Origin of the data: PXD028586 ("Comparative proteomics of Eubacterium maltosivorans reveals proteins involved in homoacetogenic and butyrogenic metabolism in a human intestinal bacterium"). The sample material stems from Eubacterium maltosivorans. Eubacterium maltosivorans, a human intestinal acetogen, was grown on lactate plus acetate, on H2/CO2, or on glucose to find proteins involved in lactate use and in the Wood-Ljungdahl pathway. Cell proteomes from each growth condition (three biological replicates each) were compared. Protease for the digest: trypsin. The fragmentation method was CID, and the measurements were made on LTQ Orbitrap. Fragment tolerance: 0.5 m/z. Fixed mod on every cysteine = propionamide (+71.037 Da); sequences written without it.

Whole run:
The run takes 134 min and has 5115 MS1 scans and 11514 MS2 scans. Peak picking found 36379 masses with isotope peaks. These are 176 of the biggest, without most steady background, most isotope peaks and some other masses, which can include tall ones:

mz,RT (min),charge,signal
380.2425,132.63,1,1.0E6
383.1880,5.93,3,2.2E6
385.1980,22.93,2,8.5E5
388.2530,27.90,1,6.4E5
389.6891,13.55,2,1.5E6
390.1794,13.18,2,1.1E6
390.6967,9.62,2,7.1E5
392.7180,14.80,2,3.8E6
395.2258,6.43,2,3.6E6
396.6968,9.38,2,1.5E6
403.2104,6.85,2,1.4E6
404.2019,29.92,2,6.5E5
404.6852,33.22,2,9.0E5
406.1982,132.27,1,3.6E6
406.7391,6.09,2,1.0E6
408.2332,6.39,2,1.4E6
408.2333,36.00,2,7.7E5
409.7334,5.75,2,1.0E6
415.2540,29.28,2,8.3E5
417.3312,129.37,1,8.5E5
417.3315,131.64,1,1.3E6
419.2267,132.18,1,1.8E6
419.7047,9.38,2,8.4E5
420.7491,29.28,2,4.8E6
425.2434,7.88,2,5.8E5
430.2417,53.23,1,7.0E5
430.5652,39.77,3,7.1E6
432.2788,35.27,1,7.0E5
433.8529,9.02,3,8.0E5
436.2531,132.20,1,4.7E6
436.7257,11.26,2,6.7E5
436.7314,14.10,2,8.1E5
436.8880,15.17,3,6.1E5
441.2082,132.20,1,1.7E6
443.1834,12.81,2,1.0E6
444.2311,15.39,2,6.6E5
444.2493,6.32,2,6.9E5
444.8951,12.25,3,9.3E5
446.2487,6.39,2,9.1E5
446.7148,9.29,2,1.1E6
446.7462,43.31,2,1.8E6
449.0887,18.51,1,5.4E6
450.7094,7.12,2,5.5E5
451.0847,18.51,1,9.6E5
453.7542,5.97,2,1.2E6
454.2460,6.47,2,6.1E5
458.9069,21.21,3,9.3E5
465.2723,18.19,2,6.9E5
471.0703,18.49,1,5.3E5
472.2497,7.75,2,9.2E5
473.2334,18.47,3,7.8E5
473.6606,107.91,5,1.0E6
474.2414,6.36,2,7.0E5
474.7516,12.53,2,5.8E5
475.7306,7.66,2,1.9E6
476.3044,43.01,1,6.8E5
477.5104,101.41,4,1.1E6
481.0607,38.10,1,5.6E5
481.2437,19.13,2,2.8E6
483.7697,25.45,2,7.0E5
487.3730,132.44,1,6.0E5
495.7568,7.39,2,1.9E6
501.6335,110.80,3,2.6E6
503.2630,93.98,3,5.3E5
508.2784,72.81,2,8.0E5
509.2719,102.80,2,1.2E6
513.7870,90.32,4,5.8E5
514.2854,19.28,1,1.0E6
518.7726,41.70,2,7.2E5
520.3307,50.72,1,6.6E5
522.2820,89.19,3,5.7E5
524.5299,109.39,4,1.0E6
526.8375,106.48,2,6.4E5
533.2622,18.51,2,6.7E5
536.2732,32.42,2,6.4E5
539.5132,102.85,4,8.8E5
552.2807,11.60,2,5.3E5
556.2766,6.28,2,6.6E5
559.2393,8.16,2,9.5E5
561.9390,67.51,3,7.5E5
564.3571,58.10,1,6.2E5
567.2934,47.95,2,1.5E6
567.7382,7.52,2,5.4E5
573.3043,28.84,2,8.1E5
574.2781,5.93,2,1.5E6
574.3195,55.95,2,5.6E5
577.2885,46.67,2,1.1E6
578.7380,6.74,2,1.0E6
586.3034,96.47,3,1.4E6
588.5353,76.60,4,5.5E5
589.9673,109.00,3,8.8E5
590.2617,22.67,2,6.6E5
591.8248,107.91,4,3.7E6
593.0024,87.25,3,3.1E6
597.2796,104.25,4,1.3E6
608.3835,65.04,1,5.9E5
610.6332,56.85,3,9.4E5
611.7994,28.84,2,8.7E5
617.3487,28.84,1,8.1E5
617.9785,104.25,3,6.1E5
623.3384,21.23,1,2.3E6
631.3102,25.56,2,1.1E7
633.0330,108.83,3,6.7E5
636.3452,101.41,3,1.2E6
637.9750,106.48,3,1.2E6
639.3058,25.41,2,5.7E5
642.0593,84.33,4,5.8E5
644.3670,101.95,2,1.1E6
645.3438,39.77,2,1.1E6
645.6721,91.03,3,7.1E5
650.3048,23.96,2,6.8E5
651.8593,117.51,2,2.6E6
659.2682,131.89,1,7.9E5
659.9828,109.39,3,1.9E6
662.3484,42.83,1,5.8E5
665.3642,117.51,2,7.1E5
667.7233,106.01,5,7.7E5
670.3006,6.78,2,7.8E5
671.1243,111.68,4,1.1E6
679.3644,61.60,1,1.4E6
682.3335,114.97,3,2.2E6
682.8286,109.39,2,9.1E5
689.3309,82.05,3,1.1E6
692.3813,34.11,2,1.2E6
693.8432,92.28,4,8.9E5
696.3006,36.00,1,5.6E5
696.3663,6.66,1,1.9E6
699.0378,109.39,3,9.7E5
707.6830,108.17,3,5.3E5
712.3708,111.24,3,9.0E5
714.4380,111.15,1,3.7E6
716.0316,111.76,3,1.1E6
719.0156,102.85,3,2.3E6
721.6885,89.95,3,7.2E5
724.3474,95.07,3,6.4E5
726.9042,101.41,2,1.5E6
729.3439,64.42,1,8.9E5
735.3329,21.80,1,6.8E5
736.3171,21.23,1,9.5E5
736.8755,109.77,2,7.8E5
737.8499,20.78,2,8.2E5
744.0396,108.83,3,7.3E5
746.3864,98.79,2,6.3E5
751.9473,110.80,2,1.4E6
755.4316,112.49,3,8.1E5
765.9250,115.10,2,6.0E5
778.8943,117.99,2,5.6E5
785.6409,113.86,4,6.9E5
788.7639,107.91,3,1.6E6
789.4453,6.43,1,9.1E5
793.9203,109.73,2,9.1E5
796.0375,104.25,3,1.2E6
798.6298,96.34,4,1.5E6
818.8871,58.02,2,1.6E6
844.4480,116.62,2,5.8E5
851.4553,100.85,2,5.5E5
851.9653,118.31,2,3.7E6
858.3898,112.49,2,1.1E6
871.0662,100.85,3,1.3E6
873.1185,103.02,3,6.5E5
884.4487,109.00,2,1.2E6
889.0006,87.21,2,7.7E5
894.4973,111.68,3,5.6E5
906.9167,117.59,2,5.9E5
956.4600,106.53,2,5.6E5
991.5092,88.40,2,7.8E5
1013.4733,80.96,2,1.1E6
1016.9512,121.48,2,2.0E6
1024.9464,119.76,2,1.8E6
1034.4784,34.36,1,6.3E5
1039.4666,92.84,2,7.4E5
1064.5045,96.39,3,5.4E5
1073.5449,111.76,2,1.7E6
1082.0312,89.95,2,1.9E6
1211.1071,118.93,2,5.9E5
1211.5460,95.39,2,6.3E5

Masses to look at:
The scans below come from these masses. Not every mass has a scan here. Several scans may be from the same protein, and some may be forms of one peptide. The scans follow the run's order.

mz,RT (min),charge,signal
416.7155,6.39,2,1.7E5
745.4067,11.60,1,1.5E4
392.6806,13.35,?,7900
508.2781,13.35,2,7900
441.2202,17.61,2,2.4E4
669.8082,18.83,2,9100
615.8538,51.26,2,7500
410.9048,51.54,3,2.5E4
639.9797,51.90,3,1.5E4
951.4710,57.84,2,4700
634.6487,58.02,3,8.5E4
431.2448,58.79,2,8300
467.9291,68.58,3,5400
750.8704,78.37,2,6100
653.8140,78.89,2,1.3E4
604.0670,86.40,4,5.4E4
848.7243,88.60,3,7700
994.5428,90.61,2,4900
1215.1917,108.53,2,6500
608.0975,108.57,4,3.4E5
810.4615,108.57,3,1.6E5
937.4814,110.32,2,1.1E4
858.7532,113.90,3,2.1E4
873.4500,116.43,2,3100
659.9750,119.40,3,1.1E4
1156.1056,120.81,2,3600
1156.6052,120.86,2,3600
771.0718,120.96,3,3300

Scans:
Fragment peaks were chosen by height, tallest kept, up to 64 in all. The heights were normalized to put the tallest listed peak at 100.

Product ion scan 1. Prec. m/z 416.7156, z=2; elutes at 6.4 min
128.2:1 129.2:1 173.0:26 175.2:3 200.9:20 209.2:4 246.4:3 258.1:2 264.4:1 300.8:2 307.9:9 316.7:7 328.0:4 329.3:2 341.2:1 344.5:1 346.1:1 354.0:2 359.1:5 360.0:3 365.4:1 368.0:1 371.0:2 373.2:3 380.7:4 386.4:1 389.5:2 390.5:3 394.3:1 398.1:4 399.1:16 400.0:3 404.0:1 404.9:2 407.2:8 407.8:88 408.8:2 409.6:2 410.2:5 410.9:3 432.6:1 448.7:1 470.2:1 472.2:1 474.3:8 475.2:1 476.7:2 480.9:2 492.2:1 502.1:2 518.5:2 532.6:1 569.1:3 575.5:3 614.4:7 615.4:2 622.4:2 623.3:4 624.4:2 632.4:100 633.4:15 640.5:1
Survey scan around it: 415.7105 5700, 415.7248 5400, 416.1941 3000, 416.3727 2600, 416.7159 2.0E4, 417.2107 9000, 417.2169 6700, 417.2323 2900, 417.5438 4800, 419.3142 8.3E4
Fragment assignments: 175.2 (y1); 474.3 (y4); 632.4 (y6); 316.7 (y6++); 373.2 (y7++); 200.9 (b2); 359.1 (b4); 614.4 (y6-H2O); 307.9 (y6-H2O++); 173.0 (a2); 407.8 (precursor-H2O++); 475.2 (y4 isotope); 615.4 (y6-H2O isotope); 633.4 (y6 isotope)
First choice: SLGTNNAR [probable]
Source protein: Small ribosomal subunit protein uS5 (rpsE, A0A4P9CAI4)

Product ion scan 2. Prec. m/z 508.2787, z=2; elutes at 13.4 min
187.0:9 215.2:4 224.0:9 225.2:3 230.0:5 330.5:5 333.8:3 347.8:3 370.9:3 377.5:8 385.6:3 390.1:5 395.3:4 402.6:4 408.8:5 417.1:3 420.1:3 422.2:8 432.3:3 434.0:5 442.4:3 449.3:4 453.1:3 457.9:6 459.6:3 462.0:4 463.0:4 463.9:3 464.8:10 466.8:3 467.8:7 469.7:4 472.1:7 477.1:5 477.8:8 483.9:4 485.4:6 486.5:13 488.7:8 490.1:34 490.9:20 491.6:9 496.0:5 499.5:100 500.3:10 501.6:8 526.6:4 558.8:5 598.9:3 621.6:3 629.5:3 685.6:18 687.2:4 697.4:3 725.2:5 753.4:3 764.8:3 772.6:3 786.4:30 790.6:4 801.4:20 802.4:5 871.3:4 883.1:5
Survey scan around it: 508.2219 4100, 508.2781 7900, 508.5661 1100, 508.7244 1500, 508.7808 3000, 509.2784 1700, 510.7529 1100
Fragment assignments: 685.6 (y6); 786.4 (y7); 499.5 (precursor-H2O++)
First choice: TQTSPVQVR [possible]
Source protein: Phenylalanine--tRNA ligase alpha subunit (pheS, A0A4P9C4T2), if the peptide is right

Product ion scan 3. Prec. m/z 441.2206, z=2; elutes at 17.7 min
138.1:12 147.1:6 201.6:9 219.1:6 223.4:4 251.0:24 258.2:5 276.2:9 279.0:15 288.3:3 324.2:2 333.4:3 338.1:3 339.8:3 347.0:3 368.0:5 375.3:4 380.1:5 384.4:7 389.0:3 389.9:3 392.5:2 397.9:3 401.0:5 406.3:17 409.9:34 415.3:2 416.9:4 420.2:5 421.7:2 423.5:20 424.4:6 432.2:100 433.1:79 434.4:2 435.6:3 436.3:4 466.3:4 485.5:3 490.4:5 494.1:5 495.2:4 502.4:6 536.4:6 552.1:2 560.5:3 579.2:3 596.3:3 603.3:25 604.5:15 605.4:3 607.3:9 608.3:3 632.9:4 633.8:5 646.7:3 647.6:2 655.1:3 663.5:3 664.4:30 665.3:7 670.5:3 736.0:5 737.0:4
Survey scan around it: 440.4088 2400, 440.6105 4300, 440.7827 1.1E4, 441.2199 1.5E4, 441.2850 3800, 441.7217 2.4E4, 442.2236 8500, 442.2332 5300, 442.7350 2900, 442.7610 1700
Fragment assignments: none
First choice: no confident match

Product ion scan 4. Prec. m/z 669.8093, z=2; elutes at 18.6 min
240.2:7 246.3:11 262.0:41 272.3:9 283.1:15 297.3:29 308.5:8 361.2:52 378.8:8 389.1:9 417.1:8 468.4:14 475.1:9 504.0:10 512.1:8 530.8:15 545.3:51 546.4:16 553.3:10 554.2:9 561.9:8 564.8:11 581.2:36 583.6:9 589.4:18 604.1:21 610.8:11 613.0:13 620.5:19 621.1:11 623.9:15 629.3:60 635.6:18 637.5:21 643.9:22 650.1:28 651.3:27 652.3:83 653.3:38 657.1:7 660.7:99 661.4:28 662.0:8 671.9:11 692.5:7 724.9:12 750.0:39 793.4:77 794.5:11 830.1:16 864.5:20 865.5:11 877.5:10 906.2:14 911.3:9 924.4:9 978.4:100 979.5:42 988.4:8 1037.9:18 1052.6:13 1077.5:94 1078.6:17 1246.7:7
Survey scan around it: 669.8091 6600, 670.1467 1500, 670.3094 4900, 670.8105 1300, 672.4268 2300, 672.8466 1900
Fragment assignments: 545.3 (y5); 692.5 (y6); 793.4 (y7); 864.5 (y8); 978.4 (y9); 1077.5 (y10); 613.0 (y11++); 262.0 (b2); 361.2 (b3); 475.1 (b4); 629.3 (b6-H2O); 660.7 (precursor-H2O++); 546.4 (y5 isotope); 794.5 (y7 isotope); 865.5 (y8 isotope); 979.5 (y9 isotope); 1078.6 (y10 isotope)
First choice: NM[+15.9949]VNATM[+15.9949]EGLAR [confident]
Source protein: Small ribosomal subunit protein uS5 (rpsE, A0A4P9CAI4)

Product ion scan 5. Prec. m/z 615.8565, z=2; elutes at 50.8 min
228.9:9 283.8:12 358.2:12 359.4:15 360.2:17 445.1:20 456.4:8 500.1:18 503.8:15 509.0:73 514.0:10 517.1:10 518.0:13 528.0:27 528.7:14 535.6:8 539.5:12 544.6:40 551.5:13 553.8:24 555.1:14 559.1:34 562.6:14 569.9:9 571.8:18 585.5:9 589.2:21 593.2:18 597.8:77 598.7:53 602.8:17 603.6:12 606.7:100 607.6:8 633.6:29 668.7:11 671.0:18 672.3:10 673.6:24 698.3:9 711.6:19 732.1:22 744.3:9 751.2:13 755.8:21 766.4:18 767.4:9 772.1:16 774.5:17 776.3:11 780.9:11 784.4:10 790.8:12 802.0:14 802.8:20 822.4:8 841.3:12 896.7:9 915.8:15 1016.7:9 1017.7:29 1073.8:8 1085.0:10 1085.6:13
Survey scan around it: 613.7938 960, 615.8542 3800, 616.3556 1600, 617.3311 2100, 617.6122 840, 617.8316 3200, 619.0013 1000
Fragment assignments: 544.6 (y5); 673.6 (y6); 802.8 (y7); 915.8 (y8); 1016.7 (y9); 509.0 (y9++); 606.7 (precursor-H2O++)
First choice: LTTLEEVAAKR [confident]
Source protein: Small ribosomal subunit protein uS5 (rpsE, A0A4P9CAI4)

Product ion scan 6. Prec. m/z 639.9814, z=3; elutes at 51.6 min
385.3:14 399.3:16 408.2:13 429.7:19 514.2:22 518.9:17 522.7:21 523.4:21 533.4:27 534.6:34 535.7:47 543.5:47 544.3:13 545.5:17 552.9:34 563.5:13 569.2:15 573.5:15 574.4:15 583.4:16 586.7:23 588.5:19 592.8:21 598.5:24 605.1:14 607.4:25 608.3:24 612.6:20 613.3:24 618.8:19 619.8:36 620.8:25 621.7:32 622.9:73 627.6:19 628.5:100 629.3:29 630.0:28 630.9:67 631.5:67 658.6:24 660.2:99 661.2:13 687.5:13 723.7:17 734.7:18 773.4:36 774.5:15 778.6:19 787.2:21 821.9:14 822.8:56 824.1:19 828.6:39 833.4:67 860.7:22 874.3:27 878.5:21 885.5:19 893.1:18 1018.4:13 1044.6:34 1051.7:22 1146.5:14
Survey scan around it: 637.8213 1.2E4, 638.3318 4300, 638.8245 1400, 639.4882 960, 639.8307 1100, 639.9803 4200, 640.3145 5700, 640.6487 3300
Fragment assignments: 545.5 (y4); 660.2 (y5); 773.4 (y6); 874.3 (y7); 543.5 (y9++); 778.6 (y13++); 821.9 (y14++); 605.1 (b5); 833.4 (b7); 1044.6 (b9); 522.7 (b9++); 573.5 (b10++); 630.0 (b11++); 687.5 (b12++); 661.2 (y5 isotope); 774.5 (y6 isotope)
First choice: M[+15.9949]QSNKIDPNTLDLQER [confident]
Source protein: Small ribosomal subunit protein uS5 (rpsE, A0A4P9CAI4)

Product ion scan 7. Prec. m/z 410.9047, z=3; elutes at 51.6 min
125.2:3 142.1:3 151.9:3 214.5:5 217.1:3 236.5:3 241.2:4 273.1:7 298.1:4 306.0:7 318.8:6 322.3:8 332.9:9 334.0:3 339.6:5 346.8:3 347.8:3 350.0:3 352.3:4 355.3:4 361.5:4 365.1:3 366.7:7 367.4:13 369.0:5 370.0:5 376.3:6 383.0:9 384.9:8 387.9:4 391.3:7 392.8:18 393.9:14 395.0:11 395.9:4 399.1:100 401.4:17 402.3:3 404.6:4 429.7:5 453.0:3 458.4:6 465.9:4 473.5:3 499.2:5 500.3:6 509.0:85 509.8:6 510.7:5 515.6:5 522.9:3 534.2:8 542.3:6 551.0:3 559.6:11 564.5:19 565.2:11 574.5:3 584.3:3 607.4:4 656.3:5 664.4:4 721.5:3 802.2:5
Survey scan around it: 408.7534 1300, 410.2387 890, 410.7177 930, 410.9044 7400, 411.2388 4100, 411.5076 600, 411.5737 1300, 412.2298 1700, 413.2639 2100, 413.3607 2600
Fragment assignments: 509.0 (y9++); 559.6 (y10++); 392.8 (y7-H2O++); 367.4 (y10-H2O+++); 401.4 (a4 or y7++)
First choice: LTTLEEVAAKR [probable]
Source protein: Small ribosomal subunit protein uS5 (rpsE, A0A4P9CAI4)

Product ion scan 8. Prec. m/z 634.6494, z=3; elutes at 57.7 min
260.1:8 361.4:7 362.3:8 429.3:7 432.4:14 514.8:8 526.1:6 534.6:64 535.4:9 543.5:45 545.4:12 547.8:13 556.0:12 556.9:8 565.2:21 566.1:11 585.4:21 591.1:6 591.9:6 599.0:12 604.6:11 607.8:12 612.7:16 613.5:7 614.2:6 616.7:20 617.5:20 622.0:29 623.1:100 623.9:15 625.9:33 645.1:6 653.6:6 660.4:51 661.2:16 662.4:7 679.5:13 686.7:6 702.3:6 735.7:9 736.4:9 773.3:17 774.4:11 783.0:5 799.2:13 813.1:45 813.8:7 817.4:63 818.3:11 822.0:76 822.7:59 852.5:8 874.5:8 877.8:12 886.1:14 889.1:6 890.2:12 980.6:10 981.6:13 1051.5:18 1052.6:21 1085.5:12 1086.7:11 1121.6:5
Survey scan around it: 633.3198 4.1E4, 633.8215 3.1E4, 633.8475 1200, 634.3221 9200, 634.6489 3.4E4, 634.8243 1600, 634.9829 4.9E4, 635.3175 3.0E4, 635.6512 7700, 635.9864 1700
Compared with scan 6, this peptide measures about 16.00 Da lighter. Recurring here: that scan's y4, y5, y6, y7, y9++ and y14++. Moved by the same mass, divided by the ion's charge: that scan's b7 to 817.4, b9++ to 514.8, b10++ to 565.2, b11++ to 622.0, b12++ to 679.5.
Fragment assignments: 432.4 (y3); 545.4 (y4); 660.4 (y5); 773.3 (y6); 874.5 (y7); 1085.5 (y9); 543.5 (y9++); 822.0 (y14++); 886.1 (y15++); 591.1 (y15+++); 260.1 (b2); 702.3 (b6); 817.4 (b7); 514.8 (b9++); 565.2 (b10++); 622.0 (b11++); 679.5 (b12++); 534.6 (y9-H2O++); 591.9 (y10-H2O++); 813.1 (y14-H2O++); 774.4 (y6 isotope); 818.3 (b7 isotope)
First choice: MQSNKIDPNTLDLQER [confident]
Source protein: Small ribosomal subunit protein uS5 (rpsE, A0A4P9CAI4)

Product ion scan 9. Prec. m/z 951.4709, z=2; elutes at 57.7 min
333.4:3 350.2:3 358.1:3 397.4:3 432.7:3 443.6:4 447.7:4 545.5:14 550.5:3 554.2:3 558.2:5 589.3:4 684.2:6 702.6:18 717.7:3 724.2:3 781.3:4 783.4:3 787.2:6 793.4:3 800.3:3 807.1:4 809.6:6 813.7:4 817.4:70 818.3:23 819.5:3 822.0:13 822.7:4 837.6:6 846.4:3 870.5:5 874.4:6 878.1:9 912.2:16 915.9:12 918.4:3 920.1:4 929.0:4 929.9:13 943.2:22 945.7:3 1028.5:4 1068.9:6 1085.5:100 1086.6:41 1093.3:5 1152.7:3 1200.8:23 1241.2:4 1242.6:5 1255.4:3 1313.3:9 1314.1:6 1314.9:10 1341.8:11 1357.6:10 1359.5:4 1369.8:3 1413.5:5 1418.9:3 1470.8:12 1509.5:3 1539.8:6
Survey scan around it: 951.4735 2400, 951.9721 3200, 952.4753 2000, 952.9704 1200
Same neutral mass as scan 8, in a different charge state and at about the same time. Recurring here: scan 8's b6, b7, y4, y7, y9 and y14++.
Fragment assignments: 545.5 (y4); 874.4 (y7); 1085.5 (y9); 1200.8 (y10); 822.0 (y14++); 589.3 (b5); 702.6 (b6); 817.4 (b7); 1028.5 (b9); 1242.6 (b11); 1357.6 (b12); 1470.8 (b13); 818.3 (b7 isotope); 1086.6 (y9 isotope)
First choice: MQSNKIDPNTLDLQER [confident]
Source protein: Small ribosomal subunit protein uS5 (rpsE, A0A4P9CAI4)

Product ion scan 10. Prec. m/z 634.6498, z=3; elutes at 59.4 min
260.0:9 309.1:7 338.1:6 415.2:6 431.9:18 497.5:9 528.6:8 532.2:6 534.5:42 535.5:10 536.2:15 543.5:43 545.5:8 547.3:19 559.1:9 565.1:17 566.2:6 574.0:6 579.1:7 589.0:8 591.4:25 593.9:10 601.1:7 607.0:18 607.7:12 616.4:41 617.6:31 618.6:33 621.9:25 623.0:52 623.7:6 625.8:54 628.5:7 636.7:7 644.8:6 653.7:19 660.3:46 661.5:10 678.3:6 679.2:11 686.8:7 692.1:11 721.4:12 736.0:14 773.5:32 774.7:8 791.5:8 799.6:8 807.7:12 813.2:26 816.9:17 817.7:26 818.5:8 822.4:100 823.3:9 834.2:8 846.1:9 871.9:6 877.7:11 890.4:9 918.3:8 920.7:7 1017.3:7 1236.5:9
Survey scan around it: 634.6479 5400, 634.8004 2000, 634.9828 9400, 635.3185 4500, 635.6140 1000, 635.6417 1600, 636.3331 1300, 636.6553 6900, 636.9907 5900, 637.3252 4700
The same precursor as scan 8, but 2 min later. The peaks in common include that scan's b11++, b12++, y4, y5, y6, y9++, y14++ and y15+++.
Fragment assignments: 545.5 (y4); 660.3 (y5); 773.5 (y6); 543.5 (y9++); 601.1 (y10++); 721.4 (y12++); 822.4 (y14++); 591.4 (y15+++); 260.0 (b2); 565.1 (b10++); 621.9 (b11++); 679.2 (b12++); 736.0 (b13++); 415.2 (y3-NH3); 661.5 (y5 isotope); 774.7 (y6 isotope)
First choice: MQSNKIDPNTLDLQER [confident]
Source protein: Small ribosomal subunit protein uS5 (rpsE, A0A4P9CAI4)

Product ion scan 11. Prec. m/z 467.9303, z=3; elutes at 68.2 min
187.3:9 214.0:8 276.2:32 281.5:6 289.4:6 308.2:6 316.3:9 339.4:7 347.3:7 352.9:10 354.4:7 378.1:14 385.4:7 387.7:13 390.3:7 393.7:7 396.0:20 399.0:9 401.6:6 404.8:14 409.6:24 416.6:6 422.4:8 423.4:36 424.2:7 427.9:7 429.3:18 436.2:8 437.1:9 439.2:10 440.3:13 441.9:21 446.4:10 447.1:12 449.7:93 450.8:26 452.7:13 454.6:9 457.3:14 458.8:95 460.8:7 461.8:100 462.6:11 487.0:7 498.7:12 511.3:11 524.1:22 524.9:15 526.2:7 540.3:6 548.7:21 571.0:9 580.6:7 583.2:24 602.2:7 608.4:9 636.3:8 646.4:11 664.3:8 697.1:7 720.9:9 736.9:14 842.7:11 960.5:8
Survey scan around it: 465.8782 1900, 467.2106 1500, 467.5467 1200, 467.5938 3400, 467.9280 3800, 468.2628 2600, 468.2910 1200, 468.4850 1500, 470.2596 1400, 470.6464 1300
Fragment assignments: none
First choice: no reliable match

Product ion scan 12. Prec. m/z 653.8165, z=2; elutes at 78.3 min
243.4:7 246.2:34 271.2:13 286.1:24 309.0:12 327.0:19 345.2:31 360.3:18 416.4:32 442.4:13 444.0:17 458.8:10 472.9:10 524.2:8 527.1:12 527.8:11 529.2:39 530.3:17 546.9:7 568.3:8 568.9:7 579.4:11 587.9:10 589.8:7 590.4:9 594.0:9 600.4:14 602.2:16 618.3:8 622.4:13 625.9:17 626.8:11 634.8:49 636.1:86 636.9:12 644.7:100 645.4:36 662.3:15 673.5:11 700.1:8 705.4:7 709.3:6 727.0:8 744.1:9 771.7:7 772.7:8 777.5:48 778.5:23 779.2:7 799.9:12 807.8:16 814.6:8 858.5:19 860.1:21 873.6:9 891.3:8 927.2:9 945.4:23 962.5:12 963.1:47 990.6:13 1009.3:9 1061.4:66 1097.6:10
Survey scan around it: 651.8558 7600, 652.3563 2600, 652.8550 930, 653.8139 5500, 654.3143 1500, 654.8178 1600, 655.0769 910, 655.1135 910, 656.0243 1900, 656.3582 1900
Fragment assignments: 416.4 (y4); 777.5 (y7); 962.5 (y9); 345.2 (b3); 891.3 (b8); 246.2 (y2 or b2); 1061.4 (y10 or b10); 644.7 (precursor-H2O++); 778.5 (y7 isotope)
First choice: NMVNATMEGLAR [confident]
Source protein: Small ribosomal subunit protein uS5 (rpsE, A0A4P9CAI4)

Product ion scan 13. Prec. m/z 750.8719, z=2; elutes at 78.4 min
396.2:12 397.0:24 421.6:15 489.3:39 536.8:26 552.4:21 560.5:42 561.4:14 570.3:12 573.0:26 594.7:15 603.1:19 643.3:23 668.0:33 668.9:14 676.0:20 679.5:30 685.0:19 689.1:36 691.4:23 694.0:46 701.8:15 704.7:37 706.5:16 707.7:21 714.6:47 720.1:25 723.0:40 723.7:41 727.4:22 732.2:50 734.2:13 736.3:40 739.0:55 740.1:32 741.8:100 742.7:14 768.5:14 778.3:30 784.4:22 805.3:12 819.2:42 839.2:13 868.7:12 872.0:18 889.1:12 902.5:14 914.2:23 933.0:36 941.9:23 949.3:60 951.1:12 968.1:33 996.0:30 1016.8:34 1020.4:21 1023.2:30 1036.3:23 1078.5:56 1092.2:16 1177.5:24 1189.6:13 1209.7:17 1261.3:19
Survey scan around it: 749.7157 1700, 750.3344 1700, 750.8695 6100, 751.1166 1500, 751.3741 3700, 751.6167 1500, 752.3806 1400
Fragment assignments: 489.3 (y4); 560.5 (y5); 689.1 (y6); 949.3 (y8); 1078.5 (y9); 1177.5 (y10); 552.4 (b5); 741.8 (precursor-H2O++); 561.4 (y5 isotope)
First choice: LPLVEMEEANEAR [confident]
Source protein: 4-hydroxy-tetrahydrodipicolinate synthase (dapA, A0A4P9CCX2)

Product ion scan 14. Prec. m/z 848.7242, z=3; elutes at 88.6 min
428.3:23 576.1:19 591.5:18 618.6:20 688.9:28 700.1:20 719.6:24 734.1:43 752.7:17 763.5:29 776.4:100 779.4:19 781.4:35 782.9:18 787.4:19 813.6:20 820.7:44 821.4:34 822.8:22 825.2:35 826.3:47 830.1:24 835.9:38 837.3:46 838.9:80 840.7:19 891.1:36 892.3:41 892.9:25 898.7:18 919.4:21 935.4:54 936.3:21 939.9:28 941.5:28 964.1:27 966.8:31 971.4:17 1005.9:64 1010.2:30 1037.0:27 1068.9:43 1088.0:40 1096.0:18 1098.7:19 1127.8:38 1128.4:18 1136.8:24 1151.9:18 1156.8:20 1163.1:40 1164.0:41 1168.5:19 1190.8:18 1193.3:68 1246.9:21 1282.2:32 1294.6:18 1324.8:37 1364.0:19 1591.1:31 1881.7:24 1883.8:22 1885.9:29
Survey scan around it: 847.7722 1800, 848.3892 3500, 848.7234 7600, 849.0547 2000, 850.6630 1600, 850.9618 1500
Fragment assignments: 935.4 (y8); 1098.7 (y9); 752.7 (y12++); 826.3 (y13++); 891.1 (y14++); 1881.7 (y15); 941.5 (y15++); 1005.9 (y16++); 1127.8 (y18++); 1163.1 (y19++); 763.5 (b7); 892.3 (b8); 1168.5 (b10); 1282.2 (b11); 1037.0 (b17++); 936.3 (y8 isotope)
First choice: AFADEKTEFENYYDYGEPVKK isolated at M+1 [confident]
Source protein: RNA-binding transcriptional accessory protein (CPZ25_015100, A0A4P9CAJ4)

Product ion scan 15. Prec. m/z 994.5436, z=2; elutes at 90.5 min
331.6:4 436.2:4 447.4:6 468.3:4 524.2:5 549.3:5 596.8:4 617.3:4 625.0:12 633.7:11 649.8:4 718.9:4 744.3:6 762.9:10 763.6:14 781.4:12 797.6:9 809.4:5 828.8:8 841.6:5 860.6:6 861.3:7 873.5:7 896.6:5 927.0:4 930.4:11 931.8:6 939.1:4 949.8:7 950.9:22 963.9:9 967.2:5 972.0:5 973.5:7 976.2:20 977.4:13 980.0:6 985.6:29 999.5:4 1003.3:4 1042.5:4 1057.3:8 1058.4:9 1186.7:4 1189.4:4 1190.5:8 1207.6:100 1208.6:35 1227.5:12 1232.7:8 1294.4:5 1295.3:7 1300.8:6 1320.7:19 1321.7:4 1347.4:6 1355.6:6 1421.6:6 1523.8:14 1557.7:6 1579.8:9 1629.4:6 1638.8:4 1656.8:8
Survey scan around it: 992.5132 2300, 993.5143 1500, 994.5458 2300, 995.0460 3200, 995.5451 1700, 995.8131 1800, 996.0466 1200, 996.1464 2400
Fragment assignments: 973.5 (y10); 1207.6 (y12); 1320.7 (y13); 1421.6 (y14); 1579.8 (y16); 896.6 (y18++); 781.4 (b8); 1227.5 (b12); 1355.6 (b13); 1656.8 (b16); 744.3 (y8-NH3); 1189.4 (y12-H2O); 1190.5 (y12-NH3); 549.3 (b6-H2O); 763.6 (b8-H2O); 1523.8 (b15-H2O); 1638.8 (b16-H2O); 985.6 (precursor-H2O++); 1208.6 (y12 isotope); 1321.7 (y13 isotope)
First choice: VPLVGTTIPHLVQGEDGAGK [confident]
Source protein: Small ribosomal subunit protein uS5 (rpsE, A0A4P9CAI4)

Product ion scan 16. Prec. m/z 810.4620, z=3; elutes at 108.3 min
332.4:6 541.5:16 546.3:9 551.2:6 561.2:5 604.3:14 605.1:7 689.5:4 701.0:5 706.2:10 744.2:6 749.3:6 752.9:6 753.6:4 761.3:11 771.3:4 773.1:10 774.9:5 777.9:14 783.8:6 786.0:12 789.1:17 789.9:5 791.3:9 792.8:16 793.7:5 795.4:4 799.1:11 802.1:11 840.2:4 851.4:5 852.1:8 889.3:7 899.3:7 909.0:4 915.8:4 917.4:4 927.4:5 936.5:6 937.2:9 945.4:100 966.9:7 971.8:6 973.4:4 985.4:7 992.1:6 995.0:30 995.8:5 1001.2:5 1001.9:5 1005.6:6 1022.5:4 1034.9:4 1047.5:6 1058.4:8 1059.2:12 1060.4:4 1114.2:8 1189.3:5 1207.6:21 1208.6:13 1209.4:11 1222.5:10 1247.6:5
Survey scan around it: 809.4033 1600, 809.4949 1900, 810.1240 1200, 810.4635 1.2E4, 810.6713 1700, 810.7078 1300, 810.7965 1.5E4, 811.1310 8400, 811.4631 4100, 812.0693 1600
Fragment assignments: 332.4 (y4); 761.3 (y8); 973.4 (y10); 1207.6 (y12); 604.3 (y12++); 840.2 (y17++); 945.4 (y19++); 995.0 (y20++); 1058.4 (y21++); 706.2 (y21+++); 541.5 (b5); 899.3 (b17++); 992.1 (b19++); 1208.6 (y12 isotope)
First choice: SLIKVPLVGTTIPHLVQGEDGAGK [probable]
Source protein: Small ribosomal subunit protein uS5 (rpsE, A0A4P9CAI4)

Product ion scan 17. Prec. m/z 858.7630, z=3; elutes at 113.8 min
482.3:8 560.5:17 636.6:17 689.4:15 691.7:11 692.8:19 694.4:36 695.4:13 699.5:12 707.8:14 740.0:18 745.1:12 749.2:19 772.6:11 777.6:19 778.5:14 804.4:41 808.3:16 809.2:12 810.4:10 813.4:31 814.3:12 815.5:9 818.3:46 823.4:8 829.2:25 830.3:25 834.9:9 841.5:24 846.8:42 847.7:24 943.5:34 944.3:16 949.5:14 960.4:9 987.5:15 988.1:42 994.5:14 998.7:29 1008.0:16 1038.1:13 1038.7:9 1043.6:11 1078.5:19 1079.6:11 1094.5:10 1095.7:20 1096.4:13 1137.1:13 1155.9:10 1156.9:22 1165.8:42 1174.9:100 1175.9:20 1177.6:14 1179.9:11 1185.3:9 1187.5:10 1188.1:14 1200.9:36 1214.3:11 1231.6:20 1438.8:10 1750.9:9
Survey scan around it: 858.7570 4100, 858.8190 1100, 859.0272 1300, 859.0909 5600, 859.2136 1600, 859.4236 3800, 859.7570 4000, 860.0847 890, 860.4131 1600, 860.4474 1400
Against scan 13, this peptide measures about 1073.54 Da heavier. Shared peaks include scan 13's y5, y6, y8, y9 and y10.
Fragment assignments: 560.5 (y5); 689.4 (y6); 818.3 (y7); 949.5 (y8); 1078.5 (y9); 1177.6 (y10); 694.4 (y12++); 829.2 (y14++); 987.5 (y17++); 1038.1 (y18++); 1095.7 (y19++); 1174.9 (y21++); 1187.5 (b11); 699.5 (b13++); 749.2 (b14++); 813.4 (b15++); 943.5 (b17++); 1008.0 (b18++); 1043.6 (b19++); 1200.9 (b22++); 1137.1 (y20-H2O++); 482.3 (b5-H2O); 740.0 (b14-H2O++); 804.4 (b15-H2O++); 1079.6 (y9 isotope)
First choice: LLGTDTGEMRLPLVEMEEANEAR [probable]
Source protein: 4-hydroxy-tetrahydrodipicolinate synthase (dapA, A0A4P9CCX2)

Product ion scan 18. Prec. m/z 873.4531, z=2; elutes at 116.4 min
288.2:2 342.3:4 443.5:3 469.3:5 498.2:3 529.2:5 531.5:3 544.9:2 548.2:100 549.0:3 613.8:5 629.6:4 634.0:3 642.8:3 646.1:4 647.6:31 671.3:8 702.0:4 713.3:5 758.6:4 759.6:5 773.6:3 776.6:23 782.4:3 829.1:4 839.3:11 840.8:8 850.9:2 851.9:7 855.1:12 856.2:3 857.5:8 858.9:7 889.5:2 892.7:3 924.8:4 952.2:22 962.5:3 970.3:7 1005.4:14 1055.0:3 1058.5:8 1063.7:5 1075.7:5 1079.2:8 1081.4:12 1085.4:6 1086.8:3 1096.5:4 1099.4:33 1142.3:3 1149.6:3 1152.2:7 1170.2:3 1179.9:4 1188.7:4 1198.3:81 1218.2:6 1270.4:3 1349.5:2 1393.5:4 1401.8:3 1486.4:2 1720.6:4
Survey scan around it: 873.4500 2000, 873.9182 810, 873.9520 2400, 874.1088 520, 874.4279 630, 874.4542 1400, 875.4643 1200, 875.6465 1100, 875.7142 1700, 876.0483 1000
Fragment assignments: 288.2 (y2); 548.2 (y4); 647.6 (y5); 776.6 (y6); 889.5 (y7); 1075.7 (y9); 1188.7 (y10); 671.3 (b6); 857.5 (b8); 970.3 (b9); 1099.4 (b10); 1198.3 (b11); 1058.5 (y9-NH3); 839.3 (b8-H2O); 952.2 (b9-H2O); 1081.4 (b10-H2O)
First choice: EALDELDALEVPYIR [confident]
Source protein: Precorrin-8X methylmutase (cbiC, A0A4P9CB86)

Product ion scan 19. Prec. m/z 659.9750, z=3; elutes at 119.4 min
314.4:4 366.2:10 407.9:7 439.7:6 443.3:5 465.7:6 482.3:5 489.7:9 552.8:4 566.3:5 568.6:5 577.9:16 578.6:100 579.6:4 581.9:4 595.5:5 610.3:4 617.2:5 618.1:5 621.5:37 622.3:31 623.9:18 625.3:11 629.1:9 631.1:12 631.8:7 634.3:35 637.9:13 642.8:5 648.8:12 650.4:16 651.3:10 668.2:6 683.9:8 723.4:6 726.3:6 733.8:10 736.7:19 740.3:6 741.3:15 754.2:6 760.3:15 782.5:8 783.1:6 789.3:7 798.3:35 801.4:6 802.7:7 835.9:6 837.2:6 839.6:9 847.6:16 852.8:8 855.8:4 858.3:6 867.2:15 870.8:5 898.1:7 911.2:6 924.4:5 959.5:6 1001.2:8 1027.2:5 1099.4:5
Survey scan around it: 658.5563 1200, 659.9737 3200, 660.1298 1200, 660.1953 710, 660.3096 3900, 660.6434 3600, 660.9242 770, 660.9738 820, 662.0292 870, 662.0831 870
Fragment assignments: 760.3 (y7); 847.6 (y8); 634.3 (y12++); 683.9 (y13++); 798.3 (y15++); 782.5 (b7); 867.2 (b16++); 578.6 (b16+++); 366.2 (b3-H2O); 489.7 (y9++ or y4)
First choice: DMHDLVAAFMSGDVDKAR [confident]
Source protein: 4-hydroxy-tetrahydrodipicolinate synthase (dapA, A0A4P9CCX2)

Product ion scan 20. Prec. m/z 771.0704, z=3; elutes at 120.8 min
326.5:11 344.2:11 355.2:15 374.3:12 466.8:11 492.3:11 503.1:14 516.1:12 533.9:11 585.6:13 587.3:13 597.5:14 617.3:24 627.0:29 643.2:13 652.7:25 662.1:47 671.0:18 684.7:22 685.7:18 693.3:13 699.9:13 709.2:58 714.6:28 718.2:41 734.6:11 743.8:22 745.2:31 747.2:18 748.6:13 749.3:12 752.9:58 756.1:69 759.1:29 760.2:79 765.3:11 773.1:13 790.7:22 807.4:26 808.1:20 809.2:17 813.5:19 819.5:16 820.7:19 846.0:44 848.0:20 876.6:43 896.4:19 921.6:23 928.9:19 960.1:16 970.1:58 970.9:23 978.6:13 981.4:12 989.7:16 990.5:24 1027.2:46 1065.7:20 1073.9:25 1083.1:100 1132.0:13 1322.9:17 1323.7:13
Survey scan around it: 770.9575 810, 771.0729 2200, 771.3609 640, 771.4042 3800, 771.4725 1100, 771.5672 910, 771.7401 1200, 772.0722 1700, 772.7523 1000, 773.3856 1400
Fragment assignments: 374.3 (y3); 503.1 (y4); 617.3 (y6); 819.5 (y8); 344.2 (b3); 981.4 (b9); 1322.9 (b12); 662.1 (b12++); 718.2 (b13++); 747.2 (b14++); 790.7 (b15++); 848.0 (b16++); 1083.1 (b21++); 876.6 (b17++ or y9); 765.3 (precursor-H2O+++); 1323.7 (b12 isotope)
First choice: IETPALENIDLLLGSDGGENLK [probable]
Source protein: Histidine--tRNA ligase (hisS, A0A4P9C898)

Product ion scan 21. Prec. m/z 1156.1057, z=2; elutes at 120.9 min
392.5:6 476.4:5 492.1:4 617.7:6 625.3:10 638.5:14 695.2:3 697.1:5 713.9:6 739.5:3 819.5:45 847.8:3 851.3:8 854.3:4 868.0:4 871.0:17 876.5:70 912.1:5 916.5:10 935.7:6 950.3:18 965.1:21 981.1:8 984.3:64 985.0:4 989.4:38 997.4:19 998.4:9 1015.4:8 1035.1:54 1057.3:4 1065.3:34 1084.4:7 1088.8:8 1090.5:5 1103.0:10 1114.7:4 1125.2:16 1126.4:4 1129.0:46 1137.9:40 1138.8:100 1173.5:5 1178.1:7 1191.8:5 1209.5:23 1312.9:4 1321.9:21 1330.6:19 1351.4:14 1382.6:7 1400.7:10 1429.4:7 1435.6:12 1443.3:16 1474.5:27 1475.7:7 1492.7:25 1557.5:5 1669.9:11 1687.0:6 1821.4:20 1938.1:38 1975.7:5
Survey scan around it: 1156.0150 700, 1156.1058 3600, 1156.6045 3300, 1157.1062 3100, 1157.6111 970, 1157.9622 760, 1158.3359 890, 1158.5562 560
Fragment assignments: 819.5 (y8); 876.5 (y9); 989.4 (y10); 1330.6 (y13); 1557.5 (y15); 1687.0 (y16); 984.3 (y19++); 1035.1 (y20++); 625.3 (b6); 1209.5 (b11); 1435.6 (b13); 1492.7 (b14); 1938.1 (b19); 1084.4 (y11-H2O); 1669.9 (y16-NH3); 1090.5 (y21-H2O++); 851.3 (b8-NH3); 1474.5 (b14-H2O)
First choice: IETPALENIDLLLGSDGGENLK [confident]
Source protein: Histidine--tRNA ligase (hisS, A0A4P9C898)

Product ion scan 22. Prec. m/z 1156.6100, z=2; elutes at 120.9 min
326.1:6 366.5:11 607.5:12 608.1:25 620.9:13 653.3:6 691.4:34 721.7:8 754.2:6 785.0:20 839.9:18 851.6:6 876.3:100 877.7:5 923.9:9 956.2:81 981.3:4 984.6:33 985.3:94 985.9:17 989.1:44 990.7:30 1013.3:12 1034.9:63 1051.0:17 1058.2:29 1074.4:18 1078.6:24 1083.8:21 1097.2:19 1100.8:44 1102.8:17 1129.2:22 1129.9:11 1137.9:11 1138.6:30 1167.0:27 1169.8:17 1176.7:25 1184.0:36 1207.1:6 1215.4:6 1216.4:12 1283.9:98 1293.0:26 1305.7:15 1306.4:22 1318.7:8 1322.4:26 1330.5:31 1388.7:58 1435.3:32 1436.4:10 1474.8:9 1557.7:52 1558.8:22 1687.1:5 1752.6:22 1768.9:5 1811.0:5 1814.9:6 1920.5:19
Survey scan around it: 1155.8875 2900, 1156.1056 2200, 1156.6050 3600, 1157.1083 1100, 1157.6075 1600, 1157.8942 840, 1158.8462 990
Fragment assignments: 876.3 (y9); 989.1 (y10); 1215.4 (y12); 1330.5 (y13); 1557.7 (y15); 984.6 (y19++); 1034.9 (y20++); 754.2 (b7); 981.3 (b9); 1322.4 (b12); 326.1 (b3-H2O); 1078.6 (b10-H2O); 1305.7 (b12-NH3); 1474.8 (b14-H2O); 608.1 (y12++ or b6-NH3); 1558.8 (y15 isotope)
First choice: IETPALENIDLLLGSDGGENLK isolated at M+1 [probable]
Source protein: Histidine--tRNA ligase (hisS, A0A4P9C898)

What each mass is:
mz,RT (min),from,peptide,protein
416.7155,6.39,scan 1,SLGTNNAR,rpsE
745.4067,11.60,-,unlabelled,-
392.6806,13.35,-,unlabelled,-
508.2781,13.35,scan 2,TQTSPVQVR (only a guess),"pheS, if the peptide is right"
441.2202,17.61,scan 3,unlabelled,-
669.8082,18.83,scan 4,NM[+15.9949]VNATM[+15.9949]EGLAR,rpsE
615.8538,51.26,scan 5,LTTLEEVAAKR,rpsE
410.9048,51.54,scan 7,LTTLEEVAAKR,rpsE
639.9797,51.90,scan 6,M[+15.9949]QSNKIDPNTLDLQER,rpsE
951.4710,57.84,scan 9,MQSNKIDPNTLDLQER,rpsE
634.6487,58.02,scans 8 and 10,MQSNKIDPNTLDLQER,rpsE
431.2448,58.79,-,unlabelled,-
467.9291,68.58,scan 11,unlabelled,-
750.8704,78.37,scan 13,LPLVEMEEANEAR,dapA
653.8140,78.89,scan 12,NMVNATMEGLAR,rpsE
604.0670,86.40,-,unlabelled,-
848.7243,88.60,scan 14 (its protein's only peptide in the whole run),AFADEKTEFENYYDYGEPVKK isolated at M+1,RNA-binding transcriptional accessory protein (A0A4P9CAJ4) (rests on one peptide)
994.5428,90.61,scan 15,VPLVGTTIPHLVQGEDGAGK,rpsE
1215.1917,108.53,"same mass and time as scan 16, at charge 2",SLIKVPLVGTTIPHLVQGEDGAGK,rpsE
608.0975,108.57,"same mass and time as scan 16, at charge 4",SLIKVPLVGTTIPHLVQGEDGAGK,rpsE
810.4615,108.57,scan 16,SLIKVPLVGTTIPHLVQGEDGAGK,rpsE
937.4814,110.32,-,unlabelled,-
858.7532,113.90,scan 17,LLGTDTGEMRLPLVEMEEANEAR,dapA
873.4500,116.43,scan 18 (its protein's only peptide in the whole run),EALDELDALEVPYIR,cbiC (rests on one peptide)
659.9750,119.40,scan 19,DMHDLVAAFMSGDVDKAR,dapA
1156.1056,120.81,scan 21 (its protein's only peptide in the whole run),IETPALENIDLLLGSDGGENLK,hisS (rests on one peptide)
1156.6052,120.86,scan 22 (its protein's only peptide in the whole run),IETPALENIDLLLGSDGGENLK isolated at M+1,hisS (rests on one peptide)
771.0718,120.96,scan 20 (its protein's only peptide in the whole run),IETPALENIDLLLGSDGGENLK,hisS (rests on one peptide)

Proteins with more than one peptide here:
- Scans 1, 4, 5, 6, 7, 8, 9, 10, 12, 15 and 16: 6 peptides of Small ribosomal subunit protein uS5 (rpsE, A0A4P9CAI4). These scans cover residues 1-16, 72-95 and 129-159 of its 168 residues.
- Scans 13, 17 and 19: 3 peptides of 4-hydroxy-tetrahydrodipicolinate synthase (dapA, A0A4P9CCX2). These scans cover residues 215-232 and 260-282 of its 293 residues.